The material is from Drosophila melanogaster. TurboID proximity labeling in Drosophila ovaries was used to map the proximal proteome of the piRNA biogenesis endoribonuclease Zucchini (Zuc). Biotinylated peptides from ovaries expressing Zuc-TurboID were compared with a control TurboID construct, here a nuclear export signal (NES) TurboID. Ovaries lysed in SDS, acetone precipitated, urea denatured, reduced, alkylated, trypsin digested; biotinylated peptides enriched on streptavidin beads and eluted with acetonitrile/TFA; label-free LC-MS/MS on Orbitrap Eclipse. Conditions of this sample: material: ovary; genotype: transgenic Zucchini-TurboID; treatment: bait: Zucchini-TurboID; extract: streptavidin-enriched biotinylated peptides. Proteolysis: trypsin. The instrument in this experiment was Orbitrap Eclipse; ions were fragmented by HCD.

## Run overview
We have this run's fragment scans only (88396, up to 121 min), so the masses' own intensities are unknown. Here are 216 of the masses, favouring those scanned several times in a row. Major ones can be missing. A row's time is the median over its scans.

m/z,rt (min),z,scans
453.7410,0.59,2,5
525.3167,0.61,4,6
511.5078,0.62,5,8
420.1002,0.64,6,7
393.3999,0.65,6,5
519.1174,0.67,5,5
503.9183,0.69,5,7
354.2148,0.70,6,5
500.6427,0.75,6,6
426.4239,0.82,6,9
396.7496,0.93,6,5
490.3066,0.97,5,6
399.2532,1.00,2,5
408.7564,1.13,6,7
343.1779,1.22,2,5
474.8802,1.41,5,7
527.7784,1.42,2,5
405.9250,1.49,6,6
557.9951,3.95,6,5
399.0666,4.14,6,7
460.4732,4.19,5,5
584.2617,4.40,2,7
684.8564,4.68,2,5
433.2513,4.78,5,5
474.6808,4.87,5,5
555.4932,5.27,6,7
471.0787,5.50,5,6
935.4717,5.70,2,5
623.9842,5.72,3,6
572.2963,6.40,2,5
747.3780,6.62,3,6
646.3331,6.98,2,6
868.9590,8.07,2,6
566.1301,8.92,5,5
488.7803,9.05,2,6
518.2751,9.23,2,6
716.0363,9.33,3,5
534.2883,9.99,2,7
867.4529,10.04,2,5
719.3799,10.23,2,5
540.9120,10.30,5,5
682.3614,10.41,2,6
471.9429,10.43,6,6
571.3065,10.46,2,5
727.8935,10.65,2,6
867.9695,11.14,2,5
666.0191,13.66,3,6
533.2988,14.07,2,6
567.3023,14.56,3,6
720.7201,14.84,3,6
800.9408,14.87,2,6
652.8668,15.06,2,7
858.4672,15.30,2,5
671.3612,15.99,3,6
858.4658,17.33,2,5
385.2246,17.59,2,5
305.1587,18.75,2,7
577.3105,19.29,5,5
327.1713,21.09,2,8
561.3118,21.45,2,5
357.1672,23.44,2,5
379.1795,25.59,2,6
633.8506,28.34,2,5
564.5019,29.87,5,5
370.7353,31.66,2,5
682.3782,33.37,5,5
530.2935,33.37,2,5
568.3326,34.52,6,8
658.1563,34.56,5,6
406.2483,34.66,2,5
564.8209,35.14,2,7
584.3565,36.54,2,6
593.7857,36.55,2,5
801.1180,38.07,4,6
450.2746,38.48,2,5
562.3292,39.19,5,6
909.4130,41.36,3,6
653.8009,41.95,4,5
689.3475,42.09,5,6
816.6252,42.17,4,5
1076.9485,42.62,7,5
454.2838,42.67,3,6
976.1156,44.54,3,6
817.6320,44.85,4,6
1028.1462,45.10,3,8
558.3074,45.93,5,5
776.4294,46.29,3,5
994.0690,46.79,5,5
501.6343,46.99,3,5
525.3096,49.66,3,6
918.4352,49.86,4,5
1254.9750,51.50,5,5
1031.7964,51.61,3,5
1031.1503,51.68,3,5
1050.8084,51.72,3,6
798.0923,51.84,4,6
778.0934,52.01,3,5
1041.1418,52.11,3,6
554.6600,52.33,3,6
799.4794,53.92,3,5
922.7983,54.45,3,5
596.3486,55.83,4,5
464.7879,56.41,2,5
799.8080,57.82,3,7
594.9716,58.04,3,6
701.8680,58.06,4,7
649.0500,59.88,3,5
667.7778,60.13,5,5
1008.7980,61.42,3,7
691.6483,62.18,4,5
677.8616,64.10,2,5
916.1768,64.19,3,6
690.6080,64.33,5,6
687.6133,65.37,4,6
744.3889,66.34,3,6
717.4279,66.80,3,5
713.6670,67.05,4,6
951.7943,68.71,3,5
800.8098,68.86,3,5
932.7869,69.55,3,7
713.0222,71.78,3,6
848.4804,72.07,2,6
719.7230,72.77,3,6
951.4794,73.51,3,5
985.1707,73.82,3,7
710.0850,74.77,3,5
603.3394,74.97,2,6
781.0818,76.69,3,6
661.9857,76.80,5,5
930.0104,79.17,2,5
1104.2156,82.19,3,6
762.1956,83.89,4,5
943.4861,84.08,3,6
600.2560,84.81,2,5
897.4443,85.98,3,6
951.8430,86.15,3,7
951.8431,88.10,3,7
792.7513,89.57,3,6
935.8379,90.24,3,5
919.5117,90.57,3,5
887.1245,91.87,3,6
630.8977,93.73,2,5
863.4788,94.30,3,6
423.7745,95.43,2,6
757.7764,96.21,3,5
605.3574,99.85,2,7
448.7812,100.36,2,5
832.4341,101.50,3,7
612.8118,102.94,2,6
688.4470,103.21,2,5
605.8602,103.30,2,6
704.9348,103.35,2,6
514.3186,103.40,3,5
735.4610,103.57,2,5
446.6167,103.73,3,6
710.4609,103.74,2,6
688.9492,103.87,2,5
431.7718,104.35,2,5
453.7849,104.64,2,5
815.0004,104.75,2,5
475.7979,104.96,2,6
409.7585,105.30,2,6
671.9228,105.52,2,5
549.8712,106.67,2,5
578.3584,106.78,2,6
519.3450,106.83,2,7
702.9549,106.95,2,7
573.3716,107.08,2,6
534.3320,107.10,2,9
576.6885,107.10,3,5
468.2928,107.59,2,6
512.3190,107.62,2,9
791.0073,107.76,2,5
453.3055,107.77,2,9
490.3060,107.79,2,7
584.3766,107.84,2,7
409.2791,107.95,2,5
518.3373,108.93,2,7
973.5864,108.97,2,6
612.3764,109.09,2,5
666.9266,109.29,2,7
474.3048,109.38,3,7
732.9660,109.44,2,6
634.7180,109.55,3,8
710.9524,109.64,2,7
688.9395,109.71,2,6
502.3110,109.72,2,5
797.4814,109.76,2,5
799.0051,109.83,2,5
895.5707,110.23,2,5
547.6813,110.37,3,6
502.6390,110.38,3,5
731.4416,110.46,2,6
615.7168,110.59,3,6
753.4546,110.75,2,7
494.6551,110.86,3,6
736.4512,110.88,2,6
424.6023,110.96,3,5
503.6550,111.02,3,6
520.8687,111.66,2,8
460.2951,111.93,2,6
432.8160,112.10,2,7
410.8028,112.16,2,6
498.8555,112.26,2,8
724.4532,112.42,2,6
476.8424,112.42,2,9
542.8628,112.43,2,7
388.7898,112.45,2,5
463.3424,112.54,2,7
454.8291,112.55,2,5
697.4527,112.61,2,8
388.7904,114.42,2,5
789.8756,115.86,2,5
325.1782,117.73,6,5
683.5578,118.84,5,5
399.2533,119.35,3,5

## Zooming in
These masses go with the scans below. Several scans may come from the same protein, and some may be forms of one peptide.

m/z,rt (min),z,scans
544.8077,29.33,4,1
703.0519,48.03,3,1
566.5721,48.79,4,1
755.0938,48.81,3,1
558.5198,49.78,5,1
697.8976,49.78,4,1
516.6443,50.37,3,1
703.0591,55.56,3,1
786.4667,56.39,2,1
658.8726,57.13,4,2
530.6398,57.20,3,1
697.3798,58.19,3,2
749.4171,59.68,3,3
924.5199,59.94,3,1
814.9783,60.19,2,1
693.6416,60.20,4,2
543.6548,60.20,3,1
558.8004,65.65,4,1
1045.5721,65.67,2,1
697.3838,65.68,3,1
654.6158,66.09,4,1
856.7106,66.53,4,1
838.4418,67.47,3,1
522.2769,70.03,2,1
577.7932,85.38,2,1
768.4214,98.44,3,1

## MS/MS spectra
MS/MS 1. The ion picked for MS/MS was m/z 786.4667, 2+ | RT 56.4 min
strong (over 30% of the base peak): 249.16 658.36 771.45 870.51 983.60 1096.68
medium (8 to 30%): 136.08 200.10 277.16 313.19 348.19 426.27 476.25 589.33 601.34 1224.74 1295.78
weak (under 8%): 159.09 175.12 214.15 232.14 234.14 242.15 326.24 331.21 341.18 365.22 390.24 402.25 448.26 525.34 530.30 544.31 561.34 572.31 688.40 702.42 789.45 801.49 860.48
Candidate: YIAQIIVLGAQAVGR
Estimated confidence: 0.99
Other possibilities: none found
From: Mitochondrial import inner membrane translocase subunit Tim16 (blp, Q9VF08)
Marked peaks: y10 = 983.60, y7 = 658.36, y9 = 870.51, y8 = 771.45, y11 = 1096.68, a2 = 249.16, b2 = 277.16, y13 = 1295.78, b4 = 476.25, int. IAQ = 313.19, int. AQ = 200.10, immonium Y = 136.08, y12 = 1224.74, b5 = 589.33, y6 = 601.34, int. IAQI = 426.27, b3 = 348.19, y2 = 232.14, a5 = 561.34, y5 = 530.30, b6 = 702.42, b5-NH3 = 572.31, y4 = 402.25, int. QI = 242.15, b7 = 801.49, y1 = 175.12, a4 = 448.26, y3 = 331.21, int. QI-CO = 214.15, int. IIV = 326.24

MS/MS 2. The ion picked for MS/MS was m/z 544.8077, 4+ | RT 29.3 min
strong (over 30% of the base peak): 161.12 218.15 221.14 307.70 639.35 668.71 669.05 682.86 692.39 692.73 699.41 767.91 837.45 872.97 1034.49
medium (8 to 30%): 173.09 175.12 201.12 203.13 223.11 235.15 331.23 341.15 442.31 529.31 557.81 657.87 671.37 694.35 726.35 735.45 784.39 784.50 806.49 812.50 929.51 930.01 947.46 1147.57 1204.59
Candidate: TAIRSIGLSYSRISPQDIAK
Estimated confidence: 0.99
Other possibilities: none found
From: Probable 26S proteasome non-ATPase regulatory subunit 3 (Rpn3, P25161)
Marked peaks: y18+++ iso1 = 669.05, b7 = 699.41, y12++ = 682.86, y18+++ = 668.71, y19+++ iso1 = 692.73, y2 = 218.15, y19+++ = 692.39, y14++ = 767.91, y11++ = 639.35, b2 = 173.09, y3 = 331.23, y10++ = 557.81, y6 = 671.37, b8 = 812.50, b5 = 529.31, int. PQD = 341.15, y2-NH3 = 201.12, a8 = 784.50

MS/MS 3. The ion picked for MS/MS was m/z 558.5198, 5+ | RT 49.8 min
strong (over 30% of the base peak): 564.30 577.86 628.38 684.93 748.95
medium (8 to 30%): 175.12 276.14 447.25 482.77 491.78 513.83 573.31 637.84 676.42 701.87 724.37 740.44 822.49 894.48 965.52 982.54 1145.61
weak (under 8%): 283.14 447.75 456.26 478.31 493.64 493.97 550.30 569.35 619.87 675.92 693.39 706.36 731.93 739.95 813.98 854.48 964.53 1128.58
Candidate: QAGLRQSLGAYFQLTQAVRLGNLKR
Estimated confidence: 0.90
Other possibilities: none found
From: Probable 26S proteasome non-ATPase regulatory subunit 3 (Rpn3, P25161)
Marked peaks: y11++ = 628.38, y12++ = 684.93, y10++ = 577.86, y13++ = 748.95, b11-H2O++ = 564.30, y13-NH3++ = 740.44, b10-H2O++ = 482.77, y9++ = 513.83, b10 = 982.54, y14++ = 822.49, b10-NH3 = 965.52, b10++ = 491.78, y1 = 175.12, b13-H2O++ = 701.87, b7-NH3 = 724.37, b9-NH3 = 894.48, b11++ = 573.31, int. FQ = 276.14, b11 = 1145.61, y12-NH3++ = 676.42, b12-H2O++ = 637.84, b9-H2O++ = 447.25, b11-NH3 = 1128.58, y8++ = 478.31, y10-NH3++ = 569.35, b9-NH3++ = 447.75, y12-H2O++ = 675.92, y13-H2O++ = 739.95, b10-H2O = 964.53, y11-NH3++ = 619.87, y14-NH3++ = 813.98, b8 = 854.48, b9++ = 456.26

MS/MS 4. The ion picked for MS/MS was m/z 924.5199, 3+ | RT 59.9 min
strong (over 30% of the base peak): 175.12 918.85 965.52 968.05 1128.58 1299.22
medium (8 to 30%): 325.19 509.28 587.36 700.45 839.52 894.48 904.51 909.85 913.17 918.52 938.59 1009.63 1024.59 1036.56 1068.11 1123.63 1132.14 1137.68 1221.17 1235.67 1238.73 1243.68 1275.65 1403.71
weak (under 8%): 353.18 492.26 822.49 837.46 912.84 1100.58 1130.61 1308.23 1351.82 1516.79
Relative to scan 3, the neutral mass is about 17.02 Da lighter. Shared peaks include that scan's y1 and y14++. Shifted by that mass: that scan's b8 to 837.46, b10 to 965.52, b11 to 1128.58.
Candidate: (pyro)-QAGLRQSLGAYFQLTQAVRLGNLKR
Estimated confidence: 0.99
Other possibilities: none found
From: Probable 26S proteasome non-ATPase regulatory subunit 3 (Rpn3, P25161)
Marked peaks: b24++ = 1299.22, y1 = 175.12, prec-NH3+++ = 918.85, b11 = 1128.58, b10 = 965.52, y17++ = 968.05, y20++ = 1132.14, prec-H2O+++ = 918.52, y19++ = 1068.11, b12 = 1275.65, y11-NH3 = 1238.73, b13 = 1403.71, y9-NH3 = 1009.63, y18++ = 1024.59, b5 = 509.28, a4 = 325.19, y6 = 700.45, y10-NH3 = 1137.68, y8-NH3 = 938.59, y7-NH3 = 839.52, y5 = 587.36, b9 = 894.48, b19++ = 1036.56, y20-NH3++ = 1123.63, y14++ = 822.49, y12-NH3 = 1351.82, b8 = 837.46, b14 = 1516.79, a11 = 1100.58, b5-NH3 = 492.26, b4 = 353.18

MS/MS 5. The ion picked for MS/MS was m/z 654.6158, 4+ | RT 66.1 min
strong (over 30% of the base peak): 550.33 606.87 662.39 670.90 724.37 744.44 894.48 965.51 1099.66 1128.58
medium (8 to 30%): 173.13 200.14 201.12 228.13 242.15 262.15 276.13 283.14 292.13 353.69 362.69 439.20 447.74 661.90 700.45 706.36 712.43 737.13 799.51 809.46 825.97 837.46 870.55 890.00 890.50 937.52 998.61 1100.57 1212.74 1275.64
Against scan 4, this peptide measures about 156.10 Da lighter. Shared peaks include scan 4's b8, b9, b10, b11 and b12. Moved by the same mass, divided by the ion's charge: that scan's y14++ to 744.44 (y13++ here), y17++ to 890.00 (y16++ here).
Candidate: (pyro)-QAGLRQSLGAYFQLTQAVRLGNLK
Estimated confidence: 0.99
Other possibilities: none found
From: Probable 26S proteasome non-ATPase regulatory subunit 3 (Rpn3, P25161)
Marked peaks: b10 = 965.51, y13++ = 744.44, y11++ = 606.87, b9 = 894.48, y12++ = 670.90, b11 = 1128.58, y10++ = 550.33, b7 = 724.37, y10 = 1099.66, y12-NH3++ = 662.39, y16++ iso1 = 890.50, y16++ = 890.00, int. FQ = 276.13, y14++ = 825.97, a10 = 937.52, b8 = 837.46, y11 = 1212.74, b7-H2O = 706.36, y8 = 870.55, b9++ = 447.74, y9 = 998.61, b7-H2O++ = 353.69, y6 = 700.45, a8 = 809.46, y12-H2O++ = 661.90, int. YFQ = 439.20, int. NL = 228.13, int. GAY = 292.13, int. NL-CO = 200.14, y7 = 799.51, int. SL-CO = 173.13, int. SL = 201.12, int. QL = 242.15, b12 = 1275.64, b7++ = 362.69

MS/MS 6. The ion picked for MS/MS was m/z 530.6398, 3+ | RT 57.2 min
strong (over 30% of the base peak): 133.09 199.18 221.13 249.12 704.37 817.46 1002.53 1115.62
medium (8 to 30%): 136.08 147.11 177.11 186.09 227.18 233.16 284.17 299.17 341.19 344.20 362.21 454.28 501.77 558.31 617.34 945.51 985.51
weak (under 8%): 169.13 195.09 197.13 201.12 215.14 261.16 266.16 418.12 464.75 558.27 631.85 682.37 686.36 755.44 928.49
Candidate: LITFLGQISYLGHK
Estimated confidence: 0.99
Other possibilities: none found
From: GM03859p (Kots, Q8T3N7)
Marked peaks: a2 = 199.18, int. TF-CO = 221.13, y9 = 1002.53, y6 = 704.37, int. TF = 249.12, y7 = 817.46, y10 = 1115.62, b2 = 227.18, y3 = 341.19, y4 = 454.28, y5 = 617.34, int. LGQ = 299.17, y10++ = 558.31, immonium Y = 136.08, int. FL-CO = 233.16, int. ITF = 362.21, y2 = 284.17, y8 = 945.51, int. ITF-H2O = 344.20, y1 = 147.11, int. GQ = 186.09, y9-NH3 = 985.51, y9++ = 501.77, y12++ = 682.37, int. GH = 195.09, b7-H2O = 755.44, y6-H2O = 686.36, int. FL = 261.16, y11++ = 631.85, y8-NH3++ = 464.75, int. IS = 201.12, int. IT-H2O = 197.13, y8-NH3 = 928.49, int. IT = 215.14, y2-H2O = 266.16

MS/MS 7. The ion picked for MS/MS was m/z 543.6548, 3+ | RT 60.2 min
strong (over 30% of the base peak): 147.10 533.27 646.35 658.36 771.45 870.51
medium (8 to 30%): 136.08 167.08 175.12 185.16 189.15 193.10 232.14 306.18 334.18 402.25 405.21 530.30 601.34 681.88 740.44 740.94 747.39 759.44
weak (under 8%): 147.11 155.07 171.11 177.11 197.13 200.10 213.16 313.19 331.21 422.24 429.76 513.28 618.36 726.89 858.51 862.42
Relative to scan 1, this peptide measures about 57.02 Da heavier. Recurring here: scan 1's y2, y3, y4, y5, y6, y7, y8 and y9. Moved by the same mass: that scan's b2 to 334.18, b3 to 405.21, b4 to 533.27, b5 to 646.35, b6 to 759.44.
Candidate: (cam)-YIAQIIVLGAQAVGR
Estimated confidence: 0.70
Other possibilities: none found
From: Mitochondrial import inner membrane translocase subunit Tim16 (blp, Q9VF08), if the peptide is right
Marked peaks: y7 = 658.36, b5 = 646.35, b4 = 533.27, y8 = 771.45, y9 = 870.51, a2 = 306.18, b6 = 759.44, b2 = 334.18, y6 = 601.34, y4 = 402.25, b3 = 405.21, y5 = 530.30, a1 = 193.10, y1 = 175.12, int. IV-CO = 185.16, y2 = 232.14, immonium Y = 136.08, y3 = 331.21, int. IV = 213.16, int. AQ = 200.10, a5 = 618.36, int. IAQ = 313.19, b7 = 858.51, int. LG = 171.11, y5-NH3 = 513.28

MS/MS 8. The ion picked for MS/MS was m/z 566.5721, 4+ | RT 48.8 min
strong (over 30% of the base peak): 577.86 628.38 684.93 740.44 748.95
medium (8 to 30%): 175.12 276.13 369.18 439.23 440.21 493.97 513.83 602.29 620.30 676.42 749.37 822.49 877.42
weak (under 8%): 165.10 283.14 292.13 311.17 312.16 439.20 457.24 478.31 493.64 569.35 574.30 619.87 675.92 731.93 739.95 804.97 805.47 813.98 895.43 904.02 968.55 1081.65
Relative to scan 3, the neutral mass is about 525.30 Da lighter. Shared peaks include that scan's y1, y8++, y9++, y10++, y11++, y12++, y13++ and y14++. Shifted by that mass: that scan's b10 to 457.24 (b5 here), b11 to 620.30 (b6 here).
Candidate: QSLGAYFQLTQAVRLGNLKR
Estimated confidence: 0.90
Other possibilities: none found
From: Probable 26S proteasome non-ATPase regulatory subunit 3 (Rpn3, P25161)
Marked peaks: y11++ = 628.38, y12++ = 684.93, y13++ = 748.95, y10++ = 577.86, y13-NH3++ = 740.44, b6-H2O = 602.29, y14++ = 822.49, y9++ = 513.83, y1 = 175.12, b4-NH3 = 369.18, b6 = 620.30, b5-H2O = 439.23, int. FQ = 276.13, b5-NH3 = 440.21, y12-NH3++ = 676.42, b8-H2O = 877.42, b7-H2O = 749.37, y8++ = 478.31, y13-H2O++ = 739.95, b3-NH3 = 312.16, y12-H2O++ = 675.92, y11-NH3++ = 619.87, y10-NH3++ = 569.35, int. GAY = 292.13, y14-NH3++ = 813.98, y15++ = 904.02, b3-H2O = 311.17, b5 = 457.24, int. YFQ = 439.20, b8 = 895.43

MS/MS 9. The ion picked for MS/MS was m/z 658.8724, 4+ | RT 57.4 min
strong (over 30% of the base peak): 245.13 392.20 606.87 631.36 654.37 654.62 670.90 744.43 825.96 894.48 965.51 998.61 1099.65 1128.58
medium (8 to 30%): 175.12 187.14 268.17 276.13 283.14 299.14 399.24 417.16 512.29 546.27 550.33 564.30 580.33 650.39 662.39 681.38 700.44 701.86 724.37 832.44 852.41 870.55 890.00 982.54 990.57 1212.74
Against scan 5, this peptide measures about 17.03 Da heavier. Shared peaks include scan 5's y10, y10++, y11, y11++, y12++, y13++, y14++ and y16++. Moved by the same mass: that scan's b10 to 982.54.
Candidate: QAGLRQSLGAYFQLTQAVRLGNLK
Estimated confidence: 0.90
Other possibilities: none found
From: Probable 26S proteasome non-ATPase regulatory subunit 3 (Rpn3, P25161)
Marked peaks: y17+++ = 631.36, prec-NH3++++ = 654.62, b6 = 654.37, b10-NH3 = 965.51, y12++ = 670.90, y13++ = 744.43, y10 = 1099.65, b9-NH3 = 894.48, y11++ = 606.87, y14++ = 825.96, b11-NH3 = 1128.58, y9 = 998.61, y12-NH3++ = 662.39, b13-H2O++ = 701.86, b7-NH3 = 724.37, int. FQ = 276.13, y8 = 870.55, y11 = 1212.74, b11-H2O++ = 564.30, b10 = 982.54, y16++ = 890.00, y10++ = 550.33, y6 = 700.44

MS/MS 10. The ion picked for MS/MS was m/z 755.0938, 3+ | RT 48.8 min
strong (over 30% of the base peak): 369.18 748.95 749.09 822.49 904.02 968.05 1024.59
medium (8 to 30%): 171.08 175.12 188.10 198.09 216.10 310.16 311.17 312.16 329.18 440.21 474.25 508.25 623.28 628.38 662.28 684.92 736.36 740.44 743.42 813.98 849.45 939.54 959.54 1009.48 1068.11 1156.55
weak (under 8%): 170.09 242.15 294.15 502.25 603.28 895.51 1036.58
Same neutral mass as scan 8, in a different charge state and at about the same time. The peaks in common include that scan's y1, y11++, y12++, y13++, y14++ and y15++.
Candidate: QSLGAYFQLTQAVRLGNLKR
Estimated confidence: 0.99
Other possibilities: none found
From: Probable 26S proteasome non-ATPase regulatory subunit 3 (Rpn3, P25161)
Marked peaks: y17++ = 968.05, y14++ = 822.49, y15++ = 904.02, prec-H2O+++ = 749.09, y18++ = 1024.59, y13++ = 748.95, b4-NH3 = 369.18, y16++ = 939.54, y1 = 175.12, y12++ = 684.92, b5-NH3 = 440.21, y11++ = 628.38, y19++ = 1068.11, b2-H2O = 198.09, b3-NH3 = 312.16, b2 = 216.10, b3-H2O = 311.17, b3 = 329.18, y17-NH3++ = 959.54, a2 = 188.10, y14-NH3++ = 813.98, y13-NH3++ = 740.44, y15-NH3++ = 895.51, b19-NH3++ = 1036.58, int. QL = 242.15, b6-NH3 = 603.28

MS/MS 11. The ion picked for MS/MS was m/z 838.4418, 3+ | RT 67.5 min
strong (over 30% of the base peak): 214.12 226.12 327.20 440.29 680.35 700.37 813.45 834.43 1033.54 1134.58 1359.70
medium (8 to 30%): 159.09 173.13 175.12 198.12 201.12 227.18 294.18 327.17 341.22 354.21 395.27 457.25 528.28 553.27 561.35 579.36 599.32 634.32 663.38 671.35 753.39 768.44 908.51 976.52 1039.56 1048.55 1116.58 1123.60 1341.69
Candidate: VNLILMNADGLPQTGYITAAYFK
Estimated confidence: 0.99
Other possibilities: none found
From: GM03859p (Kots, Q8T3N7)
Marked peaks: y12 = 1359.70, y10 = 1134.58, b3 = 327.20, b2 = 214.12, int. PQ = 226.12, y9 = 1033.54, y12++ = 680.35, y6 = 700.37, y7 = 813.45, b4 = 440.29, y3 = 457.25, y12-H2O++ = 671.35, int. NLI = 341.22, y2 = 294.18, int. PQT = 327.17, y12-H2O = 1341.69, y4 = 528.28, y5 = 599.32, y10-H2O = 1116.58, y8 = 976.52, int. LI = 227.18, int. PQ-CO = 198.12

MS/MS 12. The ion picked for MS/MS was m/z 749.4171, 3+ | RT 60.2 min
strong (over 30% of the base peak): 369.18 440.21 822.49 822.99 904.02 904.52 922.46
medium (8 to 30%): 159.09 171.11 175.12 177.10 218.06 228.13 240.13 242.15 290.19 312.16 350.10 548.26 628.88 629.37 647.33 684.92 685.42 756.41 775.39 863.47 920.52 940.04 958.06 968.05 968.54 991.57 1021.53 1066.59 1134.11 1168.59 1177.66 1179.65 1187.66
Relative to scan 8, the neutral mass is about 17.03 Da lighter. Recurring here: scan 8's y1, y12++, y14++ and y15++. Shifted by that mass: scan 8's b5 to 440.21.
Candidate: (pyro)-QSLGAYFQLTQAVRLGNLKR
Estimated confidence: 0.90
Other possibilities: none found
From: Probable 26S proteasome non-ATPase regulatory subunit 3 (Rpn3, P25161)
Marked peaks: y14++ iso1 = 822.99, y15++ iso1 = 904.52, y14++ = 822.49, b4 = 369.18, y15++ = 904.02, b5 = 440.21, y17++ iso1 = 968.54, y12++ iso1 = 685.42, int. LGA = 242.15, b3 = 312.16, y1 = 175.12, y12++ = 684.92, y17++ = 968.05
Likely interfering peptide: FC(cam)VGKYPNIFVFQVQNMR/3 at m/z 749.71, with y4 = 548.26, y5 = 647.33, y6 = 775.39, y7 = 922.46, y8 = 1021.53, y9 = 1168.59

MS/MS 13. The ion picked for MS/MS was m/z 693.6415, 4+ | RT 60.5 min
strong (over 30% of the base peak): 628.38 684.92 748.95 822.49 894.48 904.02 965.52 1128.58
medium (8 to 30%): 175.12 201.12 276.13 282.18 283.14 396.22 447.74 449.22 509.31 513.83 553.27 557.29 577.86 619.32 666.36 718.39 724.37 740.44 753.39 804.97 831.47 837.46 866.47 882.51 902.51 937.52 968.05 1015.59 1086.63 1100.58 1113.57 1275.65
The same neutral mass as scan 4, in a different charge state. Recurring here: that scan's b8, b9, b10, b11, b12, y1, y14++ and y17++.
Candidate: (pyro)-QAGLRQSLGAYFQLTQAVRLGNLKR
Estimated confidence: 0.90
Other possibilities: none found
From: Probable 26S proteasome non-ATPase regulatory subunit 3 (Rpn3, P25161)
Marked peaks: y13++ = 748.95, b10 = 965.52, y14++ = 822.49, y12++ = 684.92, y11++ = 628.38, b11 = 1128.58, b9 = 894.48, y15++ = 904.02, y17++ = 968.05, y13-NH3++ = 740.44, b7 = 724.37, y1 = 175.12, b8 = 837.46, a10 = 937.52, b24+++ = 866.47, b9++ = 447.74, y18-H2O++ = 1015.59, a11 = 1100.58, y10++ = 577.86, int. FQ = 276.13, b12 = 1275.65, y9++ = 513.83
Likely interfering peptide: VTVALALVGIGGMGK/2 at m/z 693.41, with b2 = 201.12, y5 = 449.22, y7 = 619.32, y8 = 718.39, y9 = 831.47, y10 = 902.51, y12 = 1086.63

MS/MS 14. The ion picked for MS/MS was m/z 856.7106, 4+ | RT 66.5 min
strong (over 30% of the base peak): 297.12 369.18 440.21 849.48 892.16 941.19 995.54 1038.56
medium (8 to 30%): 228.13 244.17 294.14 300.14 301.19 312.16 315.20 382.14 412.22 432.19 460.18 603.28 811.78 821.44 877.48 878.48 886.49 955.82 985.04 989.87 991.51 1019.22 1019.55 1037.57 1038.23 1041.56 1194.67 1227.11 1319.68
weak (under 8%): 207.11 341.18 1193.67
Relative to scan 12, this peptide measures about 1177.58 Da heavier. The peaks in common include scan 12's b3, b4 and b5.
Candidate: (pyro)-QSLGAYFQLTQAVRLGNLKRFGDVVSQYGPK
Estimated confidence: 0.90
Other possibilities: none found
From: Probable 26S proteasome non-ATPase regulatory subunit 3 (Rpn3, P25161)
Marked peaks: y25+++ = 941.19, b4 = 369.18, y26+++ = 995.54, b5 = 440.21, y24+++ = 892.16, y28+++ iso1 = 1038.56, y23+++ = 849.48, y22+++ = 811.78, b3 = 312.16, y27+++ iso1 = 1019.55, y28+++ = 1038.23, a5 = 412.22, b6 = 603.28, y27+++ = 1019.22, y8 = 877.48, b15-H2O++ = 821.44, int. NL = 228.13, y3 = 301.19, y2 = 244.17, b3-H2O = 294.14, a4 = 341.18

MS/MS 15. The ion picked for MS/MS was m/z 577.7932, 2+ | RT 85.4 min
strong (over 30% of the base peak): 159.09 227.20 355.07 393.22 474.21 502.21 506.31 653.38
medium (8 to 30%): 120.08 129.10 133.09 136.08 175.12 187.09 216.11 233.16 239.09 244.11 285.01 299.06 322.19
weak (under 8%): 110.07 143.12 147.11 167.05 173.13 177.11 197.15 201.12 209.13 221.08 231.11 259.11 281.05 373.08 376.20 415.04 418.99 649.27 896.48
Candidate: (pyro)-QFGWFIAFR
Estimated confidence: 0.99
Other possibilities: none found
From: Protein spinster (spin, Q9GQQ0)
Marked peaks: y5 = 653.38, a4 = 474.21, y3 = 393.22, immonium W = 159.09, y4 = 506.31, b4 = 502.21, int. GW = 244.11, immonium F = 120.08, y1 = 175.12, y2 = 322.19, int. GW-CO = 216.11, b2 = 259.11, a2 = 231.11, y7 = 896.48, y3-NH3 = 376.20, b5 = 649.27

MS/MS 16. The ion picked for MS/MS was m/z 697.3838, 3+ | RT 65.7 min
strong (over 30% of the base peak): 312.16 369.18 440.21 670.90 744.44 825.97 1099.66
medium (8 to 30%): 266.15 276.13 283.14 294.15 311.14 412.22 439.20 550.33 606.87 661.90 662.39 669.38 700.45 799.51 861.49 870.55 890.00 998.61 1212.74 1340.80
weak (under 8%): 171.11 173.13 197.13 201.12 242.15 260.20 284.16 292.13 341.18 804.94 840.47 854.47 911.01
Compared with scan 12, this peptide measures about 156.10 Da lighter. Recurring here: scan 12's b3, b4 and b5. Moved by the same mass, divided by the ion's charge: scan 12's y12++ to 606.87 (y11++ here), y14++ to 744.44 (y13++ here), y15++ to 825.97 (y14++ here), y17++ to 890.00 (y16++ here).
Candidate: (pyro)-QSLGAYFQLTQAVRLGNLK
Estimated confidence: 0.99
Other possibilities: none found
From: Probable 26S proteasome non-ATPase regulatory subunit 3 (Rpn3, P25161)
Marked peaks: b4 = 369.18, y13++ = 744.44, y14++ = 825.97, b5 = 440.21, y10 = 1099.66, b3 = 312.16, y12++ = 670.90, y11 = 1212.74, y11++ = 606.87, int. FQ = 276.13, y9 = 998.61, y8 = 870.55, y12-NH3++ = 662.39, y16++ = 890.00, y10++ = 550.33, b3-H2O = 294.15, int. YF-CO = 283.14, int. YFQ = 439.20, y6 = 700.45, y15++ = 861.49, a5 = 412.22, y7 = 799.51, y12 = 1340.80, int. YF = 311.14, y12-H2O++ = 661.90, int. SL-CO = 173.13, a3 = 284.16, int. QL = 242.15, a4 = 341.18, int. SL = 201.12, y2 = 260.20, int. GAY = 292.13, int. LG = 171.11

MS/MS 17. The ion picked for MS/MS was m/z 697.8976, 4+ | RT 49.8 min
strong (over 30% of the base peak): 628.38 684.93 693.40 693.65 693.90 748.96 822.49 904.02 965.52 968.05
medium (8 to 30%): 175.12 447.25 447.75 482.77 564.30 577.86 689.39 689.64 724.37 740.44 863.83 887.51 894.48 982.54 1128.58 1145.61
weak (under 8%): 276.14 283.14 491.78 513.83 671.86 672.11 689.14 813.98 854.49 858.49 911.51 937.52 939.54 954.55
The same neutral mass as scan 3, at another charge and at about the same time. Recurring here: scan 3's b11, y1, y9++, y10++, y11++, y12++, y13++ and y14++.
Candidate: QAGLRQSLGAYFQLTQAVRLGNLKR
Estimated confidence: 0.99
Other possibilities: none found
From: Probable 26S proteasome non-ATPase regulatory subunit 3 (Rpn3, P25161)
Marked peaks: prec-NH3++++ = 693.65, prec-NH3++++ iso1 = 693.90, y13++ = 748.96, y14++ = 822.49, y12++ = 684.93, prec-H2O++++ = 693.40, y11++ = 628.38, b10-NH3 = 965.52, y15++ = 904.02, y17++ = 968.05, y23+++ = 863.83, b10 = 982.54, b11-NH3 = 1128.58, y13-NH3++ = 740.44, b9-NH3 = 894.48, y1 = 175.12, b11 = 1145.61, y24+++ = 887.51, b10-H2O++ = 482.77, b7-NH3 = 724.37, y10++ = 577.86, b9-NH3++ = 447.75, b9-H2O++ = 447.25, b11-H2O++ = 564.30, int. FQ = 276.14, y16++ = 939.54, b10++ = 491.78, y14-NH3++ = 813.98, b8 = 854.49, b9 = 911.51, a10 = 954.55, y9++ = 513.83

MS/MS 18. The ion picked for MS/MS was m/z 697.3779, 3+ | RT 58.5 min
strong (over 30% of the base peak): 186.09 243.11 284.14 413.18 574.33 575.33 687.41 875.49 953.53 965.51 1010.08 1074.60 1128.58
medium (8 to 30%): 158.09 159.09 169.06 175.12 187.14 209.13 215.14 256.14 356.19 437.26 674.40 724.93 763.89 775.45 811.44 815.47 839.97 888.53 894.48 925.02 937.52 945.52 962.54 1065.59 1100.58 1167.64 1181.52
Against scan 5, the neutral mass is about 525.32 Da lighter. Recurring here: scan 5's b9, b10 and b11. Shifted by that mass: scan 5's y6 to 175.12 (y1 here), y10 to 574.33 (y5 here), y11 to 687.41 (y6 here).
Candidate: (pyro)-QAGLRQSLGAYFQLTQAVR
Estimated confidence: 0.90
Other possibilities: none found
From: Probable 26S proteasome non-ATPase regulatory subunit 3 (Rpn3, P25161)
Marked peaks: b10 = 965.51, b11 = 1128.58, y6 = 687.41, y5 = 574.33, y7 = 815.47, y8 = 962.54, y1 = 175.12, y1-NH3 = 158.09, b9 = 894.48, a11 = 1100.58, a10 = 937.52, y8-NH3 = 945.52

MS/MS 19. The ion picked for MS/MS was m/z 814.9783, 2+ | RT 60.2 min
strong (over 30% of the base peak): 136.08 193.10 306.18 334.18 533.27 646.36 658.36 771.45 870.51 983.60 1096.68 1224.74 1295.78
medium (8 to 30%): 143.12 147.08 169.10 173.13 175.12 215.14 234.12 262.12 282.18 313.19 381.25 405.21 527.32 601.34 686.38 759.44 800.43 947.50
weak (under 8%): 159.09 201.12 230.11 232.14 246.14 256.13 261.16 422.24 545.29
Relative to scan 1, this peptide measures about 57.02 Da heavier. Shared peaks include scan 1's y6, y7, y8, y9, y10, y11, y12 and y13. Shifted by that mass: that scan's b2 to 334.18, b3 to 405.21, b4 to 533.27, b5 to 646.36, b6 to 759.44.
Candidate: (cam)-YIAQIIVLGAQAVGR
Estimated confidence: 0.70
Other possibilities: none found
From: Mitochondrial import inner membrane translocase subunit Tim16 (blp, Q9VF08), if the peptide is right
Marked peaks: a2 = 306.18, y10 = 983.60, y13 = 1295.78, a1 = 193.10, y7 = 658.36, y9 = 870.51, y8 = 771.45, b2 = 334.18, b4 = 533.27, b5 = 646.36, y11 = 1096.68, y12 = 1224.74, immonium Y = 136.08, b3 = 405.21, y1 = 175.12, b6 = 759.44, y6 = 601.34, int. IAQ = 313.19, y2 = 232.14

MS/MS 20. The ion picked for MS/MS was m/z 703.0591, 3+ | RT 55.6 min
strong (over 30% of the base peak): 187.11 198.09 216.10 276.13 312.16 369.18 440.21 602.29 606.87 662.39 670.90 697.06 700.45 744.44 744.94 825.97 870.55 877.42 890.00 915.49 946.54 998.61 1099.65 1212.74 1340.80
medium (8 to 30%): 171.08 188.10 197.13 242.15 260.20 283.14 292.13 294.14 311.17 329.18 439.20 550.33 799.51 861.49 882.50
Against scan 16, the neutral mass is about 17.03 Da heavier. Recurring here: scan 16's y11, y11++, y12, y12++, y13++, y14++, y15++ and y16++. Moved by the same mass: scan 16's b3 to 329.18.
Candidate: QSLGAYFQLTQAVRLGNLK
Estimated confidence: 0.99
Other possibilities: none found
From: Probable 26S proteasome non-ATPase regulatory subunit 3 (Rpn3, P25161)
Marked peaks: b4-NH3 = 369.18, y10 = 1099.65, y14++ = 825.97, prec-H2O+++ = 697.06, y13++ iso1 = 744.94, y13++ = 744.44, y11 = 1212.74, y16++ = 890.00, y9 = 998.61, y12++ = 670.90, y8 = 870.55, b3-NH3 = 312.16, b5-NH3 = 440.21, y11++ = 606.87, y6 = 700.45, y17++ = 946.54, b2 = 216.10, int. FQ = 276.13, b2-H2O = 198.09, y12-NH3++ = 662.39, b8-H2O = 877.42, b6-H2O = 602.29, b17-H2O++ = 915.49, y12 = 1340.80, y7 = 799.51, b3-H2O = 311.17, int. YFQ = 439.20, int. QL = 242.15, y15++ = 861.49, b3 = 329.18, int. GAY = 292.13, y10++ = 550.33, a2 = 188.10, y2 = 260.20

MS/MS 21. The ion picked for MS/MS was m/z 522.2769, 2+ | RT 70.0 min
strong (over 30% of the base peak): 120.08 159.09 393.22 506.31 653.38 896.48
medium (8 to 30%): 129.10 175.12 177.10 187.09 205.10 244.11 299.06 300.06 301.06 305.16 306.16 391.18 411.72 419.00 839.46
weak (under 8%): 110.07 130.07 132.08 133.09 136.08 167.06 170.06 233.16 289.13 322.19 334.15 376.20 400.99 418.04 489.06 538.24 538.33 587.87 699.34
Against scan 15, this peptide measures about 111.03 Da lighter. Shared peaks include that scan's y1, y2, y3, y4, y5 and y7. Shifted by that mass: scan 15's b4 to 391.18 (b3 here), b5 to 538.24 (b4 here).
Candidate: FGWFIAFR
Estimated confidence: 0.99
Other possibilities: none found
From: Protein spinster (spin, Q9GQQ0)
Marked peaks: immonium W = 159.09, y5 = 653.38, immonium F = 120.08, y4 = 506.31, y7 = 896.48, y3 = 393.22, y6 = 839.46, b3 = 391.18, y1 = 175.12, int. GW = 244.11, a2 = 177.10, b2 = 205.10, y2-NH3 = 305.16, int. WF-CO = 306.16, y6-NH3++ = 411.72, b2-H2O = 187.09, y2 = 322.19, int. WF = 334.15, y3-NH3 = 376.20, b4 = 538.24

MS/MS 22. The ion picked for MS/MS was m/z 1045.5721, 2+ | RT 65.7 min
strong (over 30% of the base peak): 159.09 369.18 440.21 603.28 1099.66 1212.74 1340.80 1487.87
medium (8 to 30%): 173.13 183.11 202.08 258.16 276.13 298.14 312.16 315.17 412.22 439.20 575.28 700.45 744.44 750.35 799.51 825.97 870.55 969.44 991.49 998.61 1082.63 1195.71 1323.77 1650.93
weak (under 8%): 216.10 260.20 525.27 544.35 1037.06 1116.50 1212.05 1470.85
Same neutral mass as scan 16, in a different charge state and at about the same time. Recurring here: scan 16's y7, y8, y9, y10, y11, y12, y13++ and y14++.
Candidate: (pyro)-QSLGAYFQLTQAVRLGNLK
Estimated confidence: 0.99
Other possibilities: none found
From: Probable 26S proteasome non-ATPase regulatory subunit 3 (Rpn3, P25161)
Marked peaks: b5 = 440.21, b4 = 369.18, y10 = 1099.66, y11 = 1212.74, b6 = 603.28, y13 = 1487.87, y12 = 1340.80, y9 = 998.61, y8 = 870.55, y6 = 700.45, y12-NH3 = 1323.77, y14 = 1650.93, a5 = 412.22, y7 = 799.51, b7 = 750.35, b3 = 312.16, a6 = 575.28, int. YFQ = 439.20, y13++ = 744.44, b9 = 991.49, y10-NH3 = 1082.63, y14++ = 825.97, int. FQ = 276.13, y11-NH3 = 1195.71, y5 = 544.35, y13-NH3 = 1470.85, y2 = 260.20, prec-NH3++ = 1037.06

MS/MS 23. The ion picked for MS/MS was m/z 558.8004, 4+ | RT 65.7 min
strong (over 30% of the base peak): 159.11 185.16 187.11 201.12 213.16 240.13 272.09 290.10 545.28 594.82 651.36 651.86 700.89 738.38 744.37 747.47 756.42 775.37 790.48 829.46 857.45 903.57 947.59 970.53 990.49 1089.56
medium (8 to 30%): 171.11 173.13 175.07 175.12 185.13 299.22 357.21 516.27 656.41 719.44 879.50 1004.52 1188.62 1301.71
Candidate: SSDVSVGSIVLVVSKQMGHFR
Estimated confidence: 0.99
Other possibilities: none found
From: GM03859p (Kots, Q8T3N7)
Marked peaks: y15++ = 829.46, y8 = 990.49, y9 = 1089.56, b3 = 290.10, y12++ = 700.89, y10++ = 594.82, y11++ iso1 = 651.86, y6 = 775.37, b3-H2O = 272.09, y9++ = 545.28, y11++ = 651.36, y1 = 175.12, b2 = 175.07, y11 = 1301.71, y4 = 516.27, int. VGSI = 357.21, y10 = 1188.62

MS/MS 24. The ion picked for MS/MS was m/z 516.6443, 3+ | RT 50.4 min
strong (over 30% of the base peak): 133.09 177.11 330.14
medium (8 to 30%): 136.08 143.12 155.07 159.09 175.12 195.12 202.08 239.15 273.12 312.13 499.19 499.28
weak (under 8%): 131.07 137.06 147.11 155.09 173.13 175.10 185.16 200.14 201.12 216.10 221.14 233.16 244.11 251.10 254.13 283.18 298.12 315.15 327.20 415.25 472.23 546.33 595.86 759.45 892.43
Candidate: none found

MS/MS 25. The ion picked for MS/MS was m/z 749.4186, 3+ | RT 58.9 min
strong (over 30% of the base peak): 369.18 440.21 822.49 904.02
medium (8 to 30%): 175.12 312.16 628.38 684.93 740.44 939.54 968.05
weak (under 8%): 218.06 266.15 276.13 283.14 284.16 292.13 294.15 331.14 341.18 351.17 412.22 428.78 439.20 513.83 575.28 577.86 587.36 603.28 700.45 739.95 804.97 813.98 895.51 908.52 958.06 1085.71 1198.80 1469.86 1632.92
Same precursor as scan 12. Shared peaks include scan 12's b3, b4, b5, y1, y12++, y14++, y15++ and y17++.
Candidate: (pyro)-QSLGAYFQLTQAVRLGNLKR
Estimated confidence: 0.99
Other possibilities: none found
From: Probable 26S proteasome non-ATPase regulatory subunit 3 (Rpn3, P25161)
Marked peaks: y14++ = 822.49, y15++ = 904.02, b4 = 369.18, b5 = 440.21, y12++ = 684.93, y11++ = 628.38, y17++ = 968.05, b3 = 312.16, y16++ = 939.54, y1 = 175.12, y13-NH3++ = 740.44, b6 = 603.28, a5 = 412.22, y15-NH3++ = 895.51, y14-NH3++ = 813.98, y10++ = 577.86, b3-H2O = 294.15, y9++ = 513.83, a4 = 341.18, y7++ = 428.78, int. YFQ = 439.20, a6 = 575.28, int. FQ = 276.13, y13-H2O++ = 739.95, a3 = 284.16, int. GAY = 292.13, b4-H2O = 351.17, y6 = 700.45, y5 = 587.36

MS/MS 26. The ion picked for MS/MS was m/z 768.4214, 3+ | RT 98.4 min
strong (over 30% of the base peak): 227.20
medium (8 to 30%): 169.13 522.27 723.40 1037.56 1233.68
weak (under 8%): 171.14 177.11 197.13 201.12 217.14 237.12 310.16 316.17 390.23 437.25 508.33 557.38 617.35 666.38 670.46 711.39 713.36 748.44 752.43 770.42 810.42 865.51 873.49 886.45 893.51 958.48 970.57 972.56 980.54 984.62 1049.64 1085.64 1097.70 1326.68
Candidate: MLALFYFAIPVGSGLGYIVGSK
Estimated confidence: 0.90
Other possibilities: none found
From: Protein spinster (spin, Q9GQQ0)
Marked peaks: y13 = 1233.68, y11 = 1037.56, y7 = 723.40, y10 = 980.54, y13++ = 617.35, y9 = 893.51, b3 = 316.17, a2 = 217.14, y4 = 390.23, b7 = 886.45, y6 = 666.38

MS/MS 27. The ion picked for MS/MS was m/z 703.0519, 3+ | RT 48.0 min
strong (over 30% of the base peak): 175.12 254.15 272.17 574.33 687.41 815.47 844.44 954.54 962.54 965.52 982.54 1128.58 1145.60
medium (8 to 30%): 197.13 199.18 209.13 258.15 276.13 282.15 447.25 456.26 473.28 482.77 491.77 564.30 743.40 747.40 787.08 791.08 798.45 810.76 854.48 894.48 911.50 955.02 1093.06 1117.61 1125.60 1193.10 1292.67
Relative to scan 18, this peptide measures about 17.02 Da heavier. The peaks in common include that scan's y1, y5, y6, y7 and y8. Moved by the same mass: that scan's b9 to 911.50, b10 to 982.54, b11 to 1145.60.
Candidate: QAGLRQSLGAYFQLTQAVR
Estimated confidence: 0.99
Other possibilities: none found
From: Probable 26S proteasome non-ATPase regulatory subunit 3 (Rpn3, P25161)
Marked peaks: y7 = 815.47, y6 = 687.41, y5 = 574.33, y8 = 962.54, b10 = 982.54, b11 = 1145.60, b11-NH3 = 1128.58, b10-NH3 = 965.52, y1 = 175.12, y7-NH3 = 798.45, y9 = 1125.60, y4 = 473.28, int. FQ = 276.13, b9-NH3 = 894.48, a11 = 1117.61, b10-H2O++ = 482.77, b9 = 911.50, b8 = 854.48, b9-H2O++ = 447.25, int. SLG = 258.15, b11-H2O++ = 564.30, b10++ = 491.77, b12 = 1292.67, b9++ = 456.26

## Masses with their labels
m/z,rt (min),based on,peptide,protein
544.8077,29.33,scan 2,TAIRSIGLSYSRISPQDIAK,Rpn3
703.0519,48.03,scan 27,QAGLRQSLGAYFQLTQAVR,Rpn3
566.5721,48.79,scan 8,QSLGAYFQLTQAVRLGNLKR,Rpn3
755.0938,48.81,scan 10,QSLGAYFQLTQAVRLGNLKR,Rpn3
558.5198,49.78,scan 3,QAGLRQSLGAYFQLTQAVRLGNLKR,Rpn3
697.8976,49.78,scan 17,QAGLRQSLGAYFQLTQAVRLGNLKR,Rpn3
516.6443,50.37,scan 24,no label,-
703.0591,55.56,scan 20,QSLGAYFQLTQAVRLGNLK,Rpn3
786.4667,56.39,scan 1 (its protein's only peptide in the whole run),YIAQIIVLGAQAVGR,blp (rests on one peptide)
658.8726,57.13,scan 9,QAGLRQSLGAYFQLTQAVRLGNLK,Rpn3
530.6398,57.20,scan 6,LITFLGQISYLGHK,Kots
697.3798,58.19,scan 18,(pyro)-QAGLRQSLGAYFQLTQAVR,Rpn3
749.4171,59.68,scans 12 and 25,(pyro)-QSLGAYFQLTQAVRLGNLKR,Rpn3
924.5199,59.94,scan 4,(pyro)-QAGLRQSLGAYFQLTQAVRLGNLKR,Rpn3
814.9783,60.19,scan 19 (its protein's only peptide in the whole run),(cam)-YIAQIIVLGAQAVGR (uncertain),"blp, if the peptide is right (rests on one peptide)"
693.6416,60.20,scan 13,(pyro)-QAGLRQSLGAYFQLTQAVRLGNLKR,Rpn3
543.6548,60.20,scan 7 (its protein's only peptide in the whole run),(cam)-YIAQIIVLGAQAVGR (uncertain),"blp, if the peptide is right (rests on one peptide)"
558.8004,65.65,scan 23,SSDVSVGSIVLVVSKQMGHFR,Kots
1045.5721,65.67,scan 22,(pyro)-QSLGAYFQLTQAVRLGNLK,Rpn3
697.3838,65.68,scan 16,(pyro)-QSLGAYFQLTQAVRLGNLK,Rpn3
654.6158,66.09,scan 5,(pyro)-QAGLRQSLGAYFQLTQAVRLGNLK,Rpn3
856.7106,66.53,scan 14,(pyro)-QSLGAYFQLTQAVRLGNLKRFGDVVSQYGPK,Rpn3
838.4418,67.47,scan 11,VNLILMNADGLPQTGYITAAYFK,Kots
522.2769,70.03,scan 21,FGWFIAFR,spin
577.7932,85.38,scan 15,(pyro)-QFGWFIAFR,spin
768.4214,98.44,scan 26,MLALFYFAIPVGSGLGYIVGSK,spin

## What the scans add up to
- Scans 2, 3, 4, 5, 8, 9, 10, 12, 13, 14, 16, 17, 18, 20, 22, 25 and 27: 7 peptides of Probable 26S proteasome non-ATPase regulatory subunit 3 (Rpn3, P25161). These scans cover residues 311-346 and 366-385 of its 494 residues.
- Scans 6, 11 and 23: 3 peptides of GM03859p (Kots, Q8T3N7). These scans cover residues 440-453, 503-523 and 723-745 of its 892 residues.
- Scans 15, 21 and 26: 3 peptides of Protein spinster (spin, Q9GQQ0). These scans cover residues 202-210 and 240-261 of its 605 residues.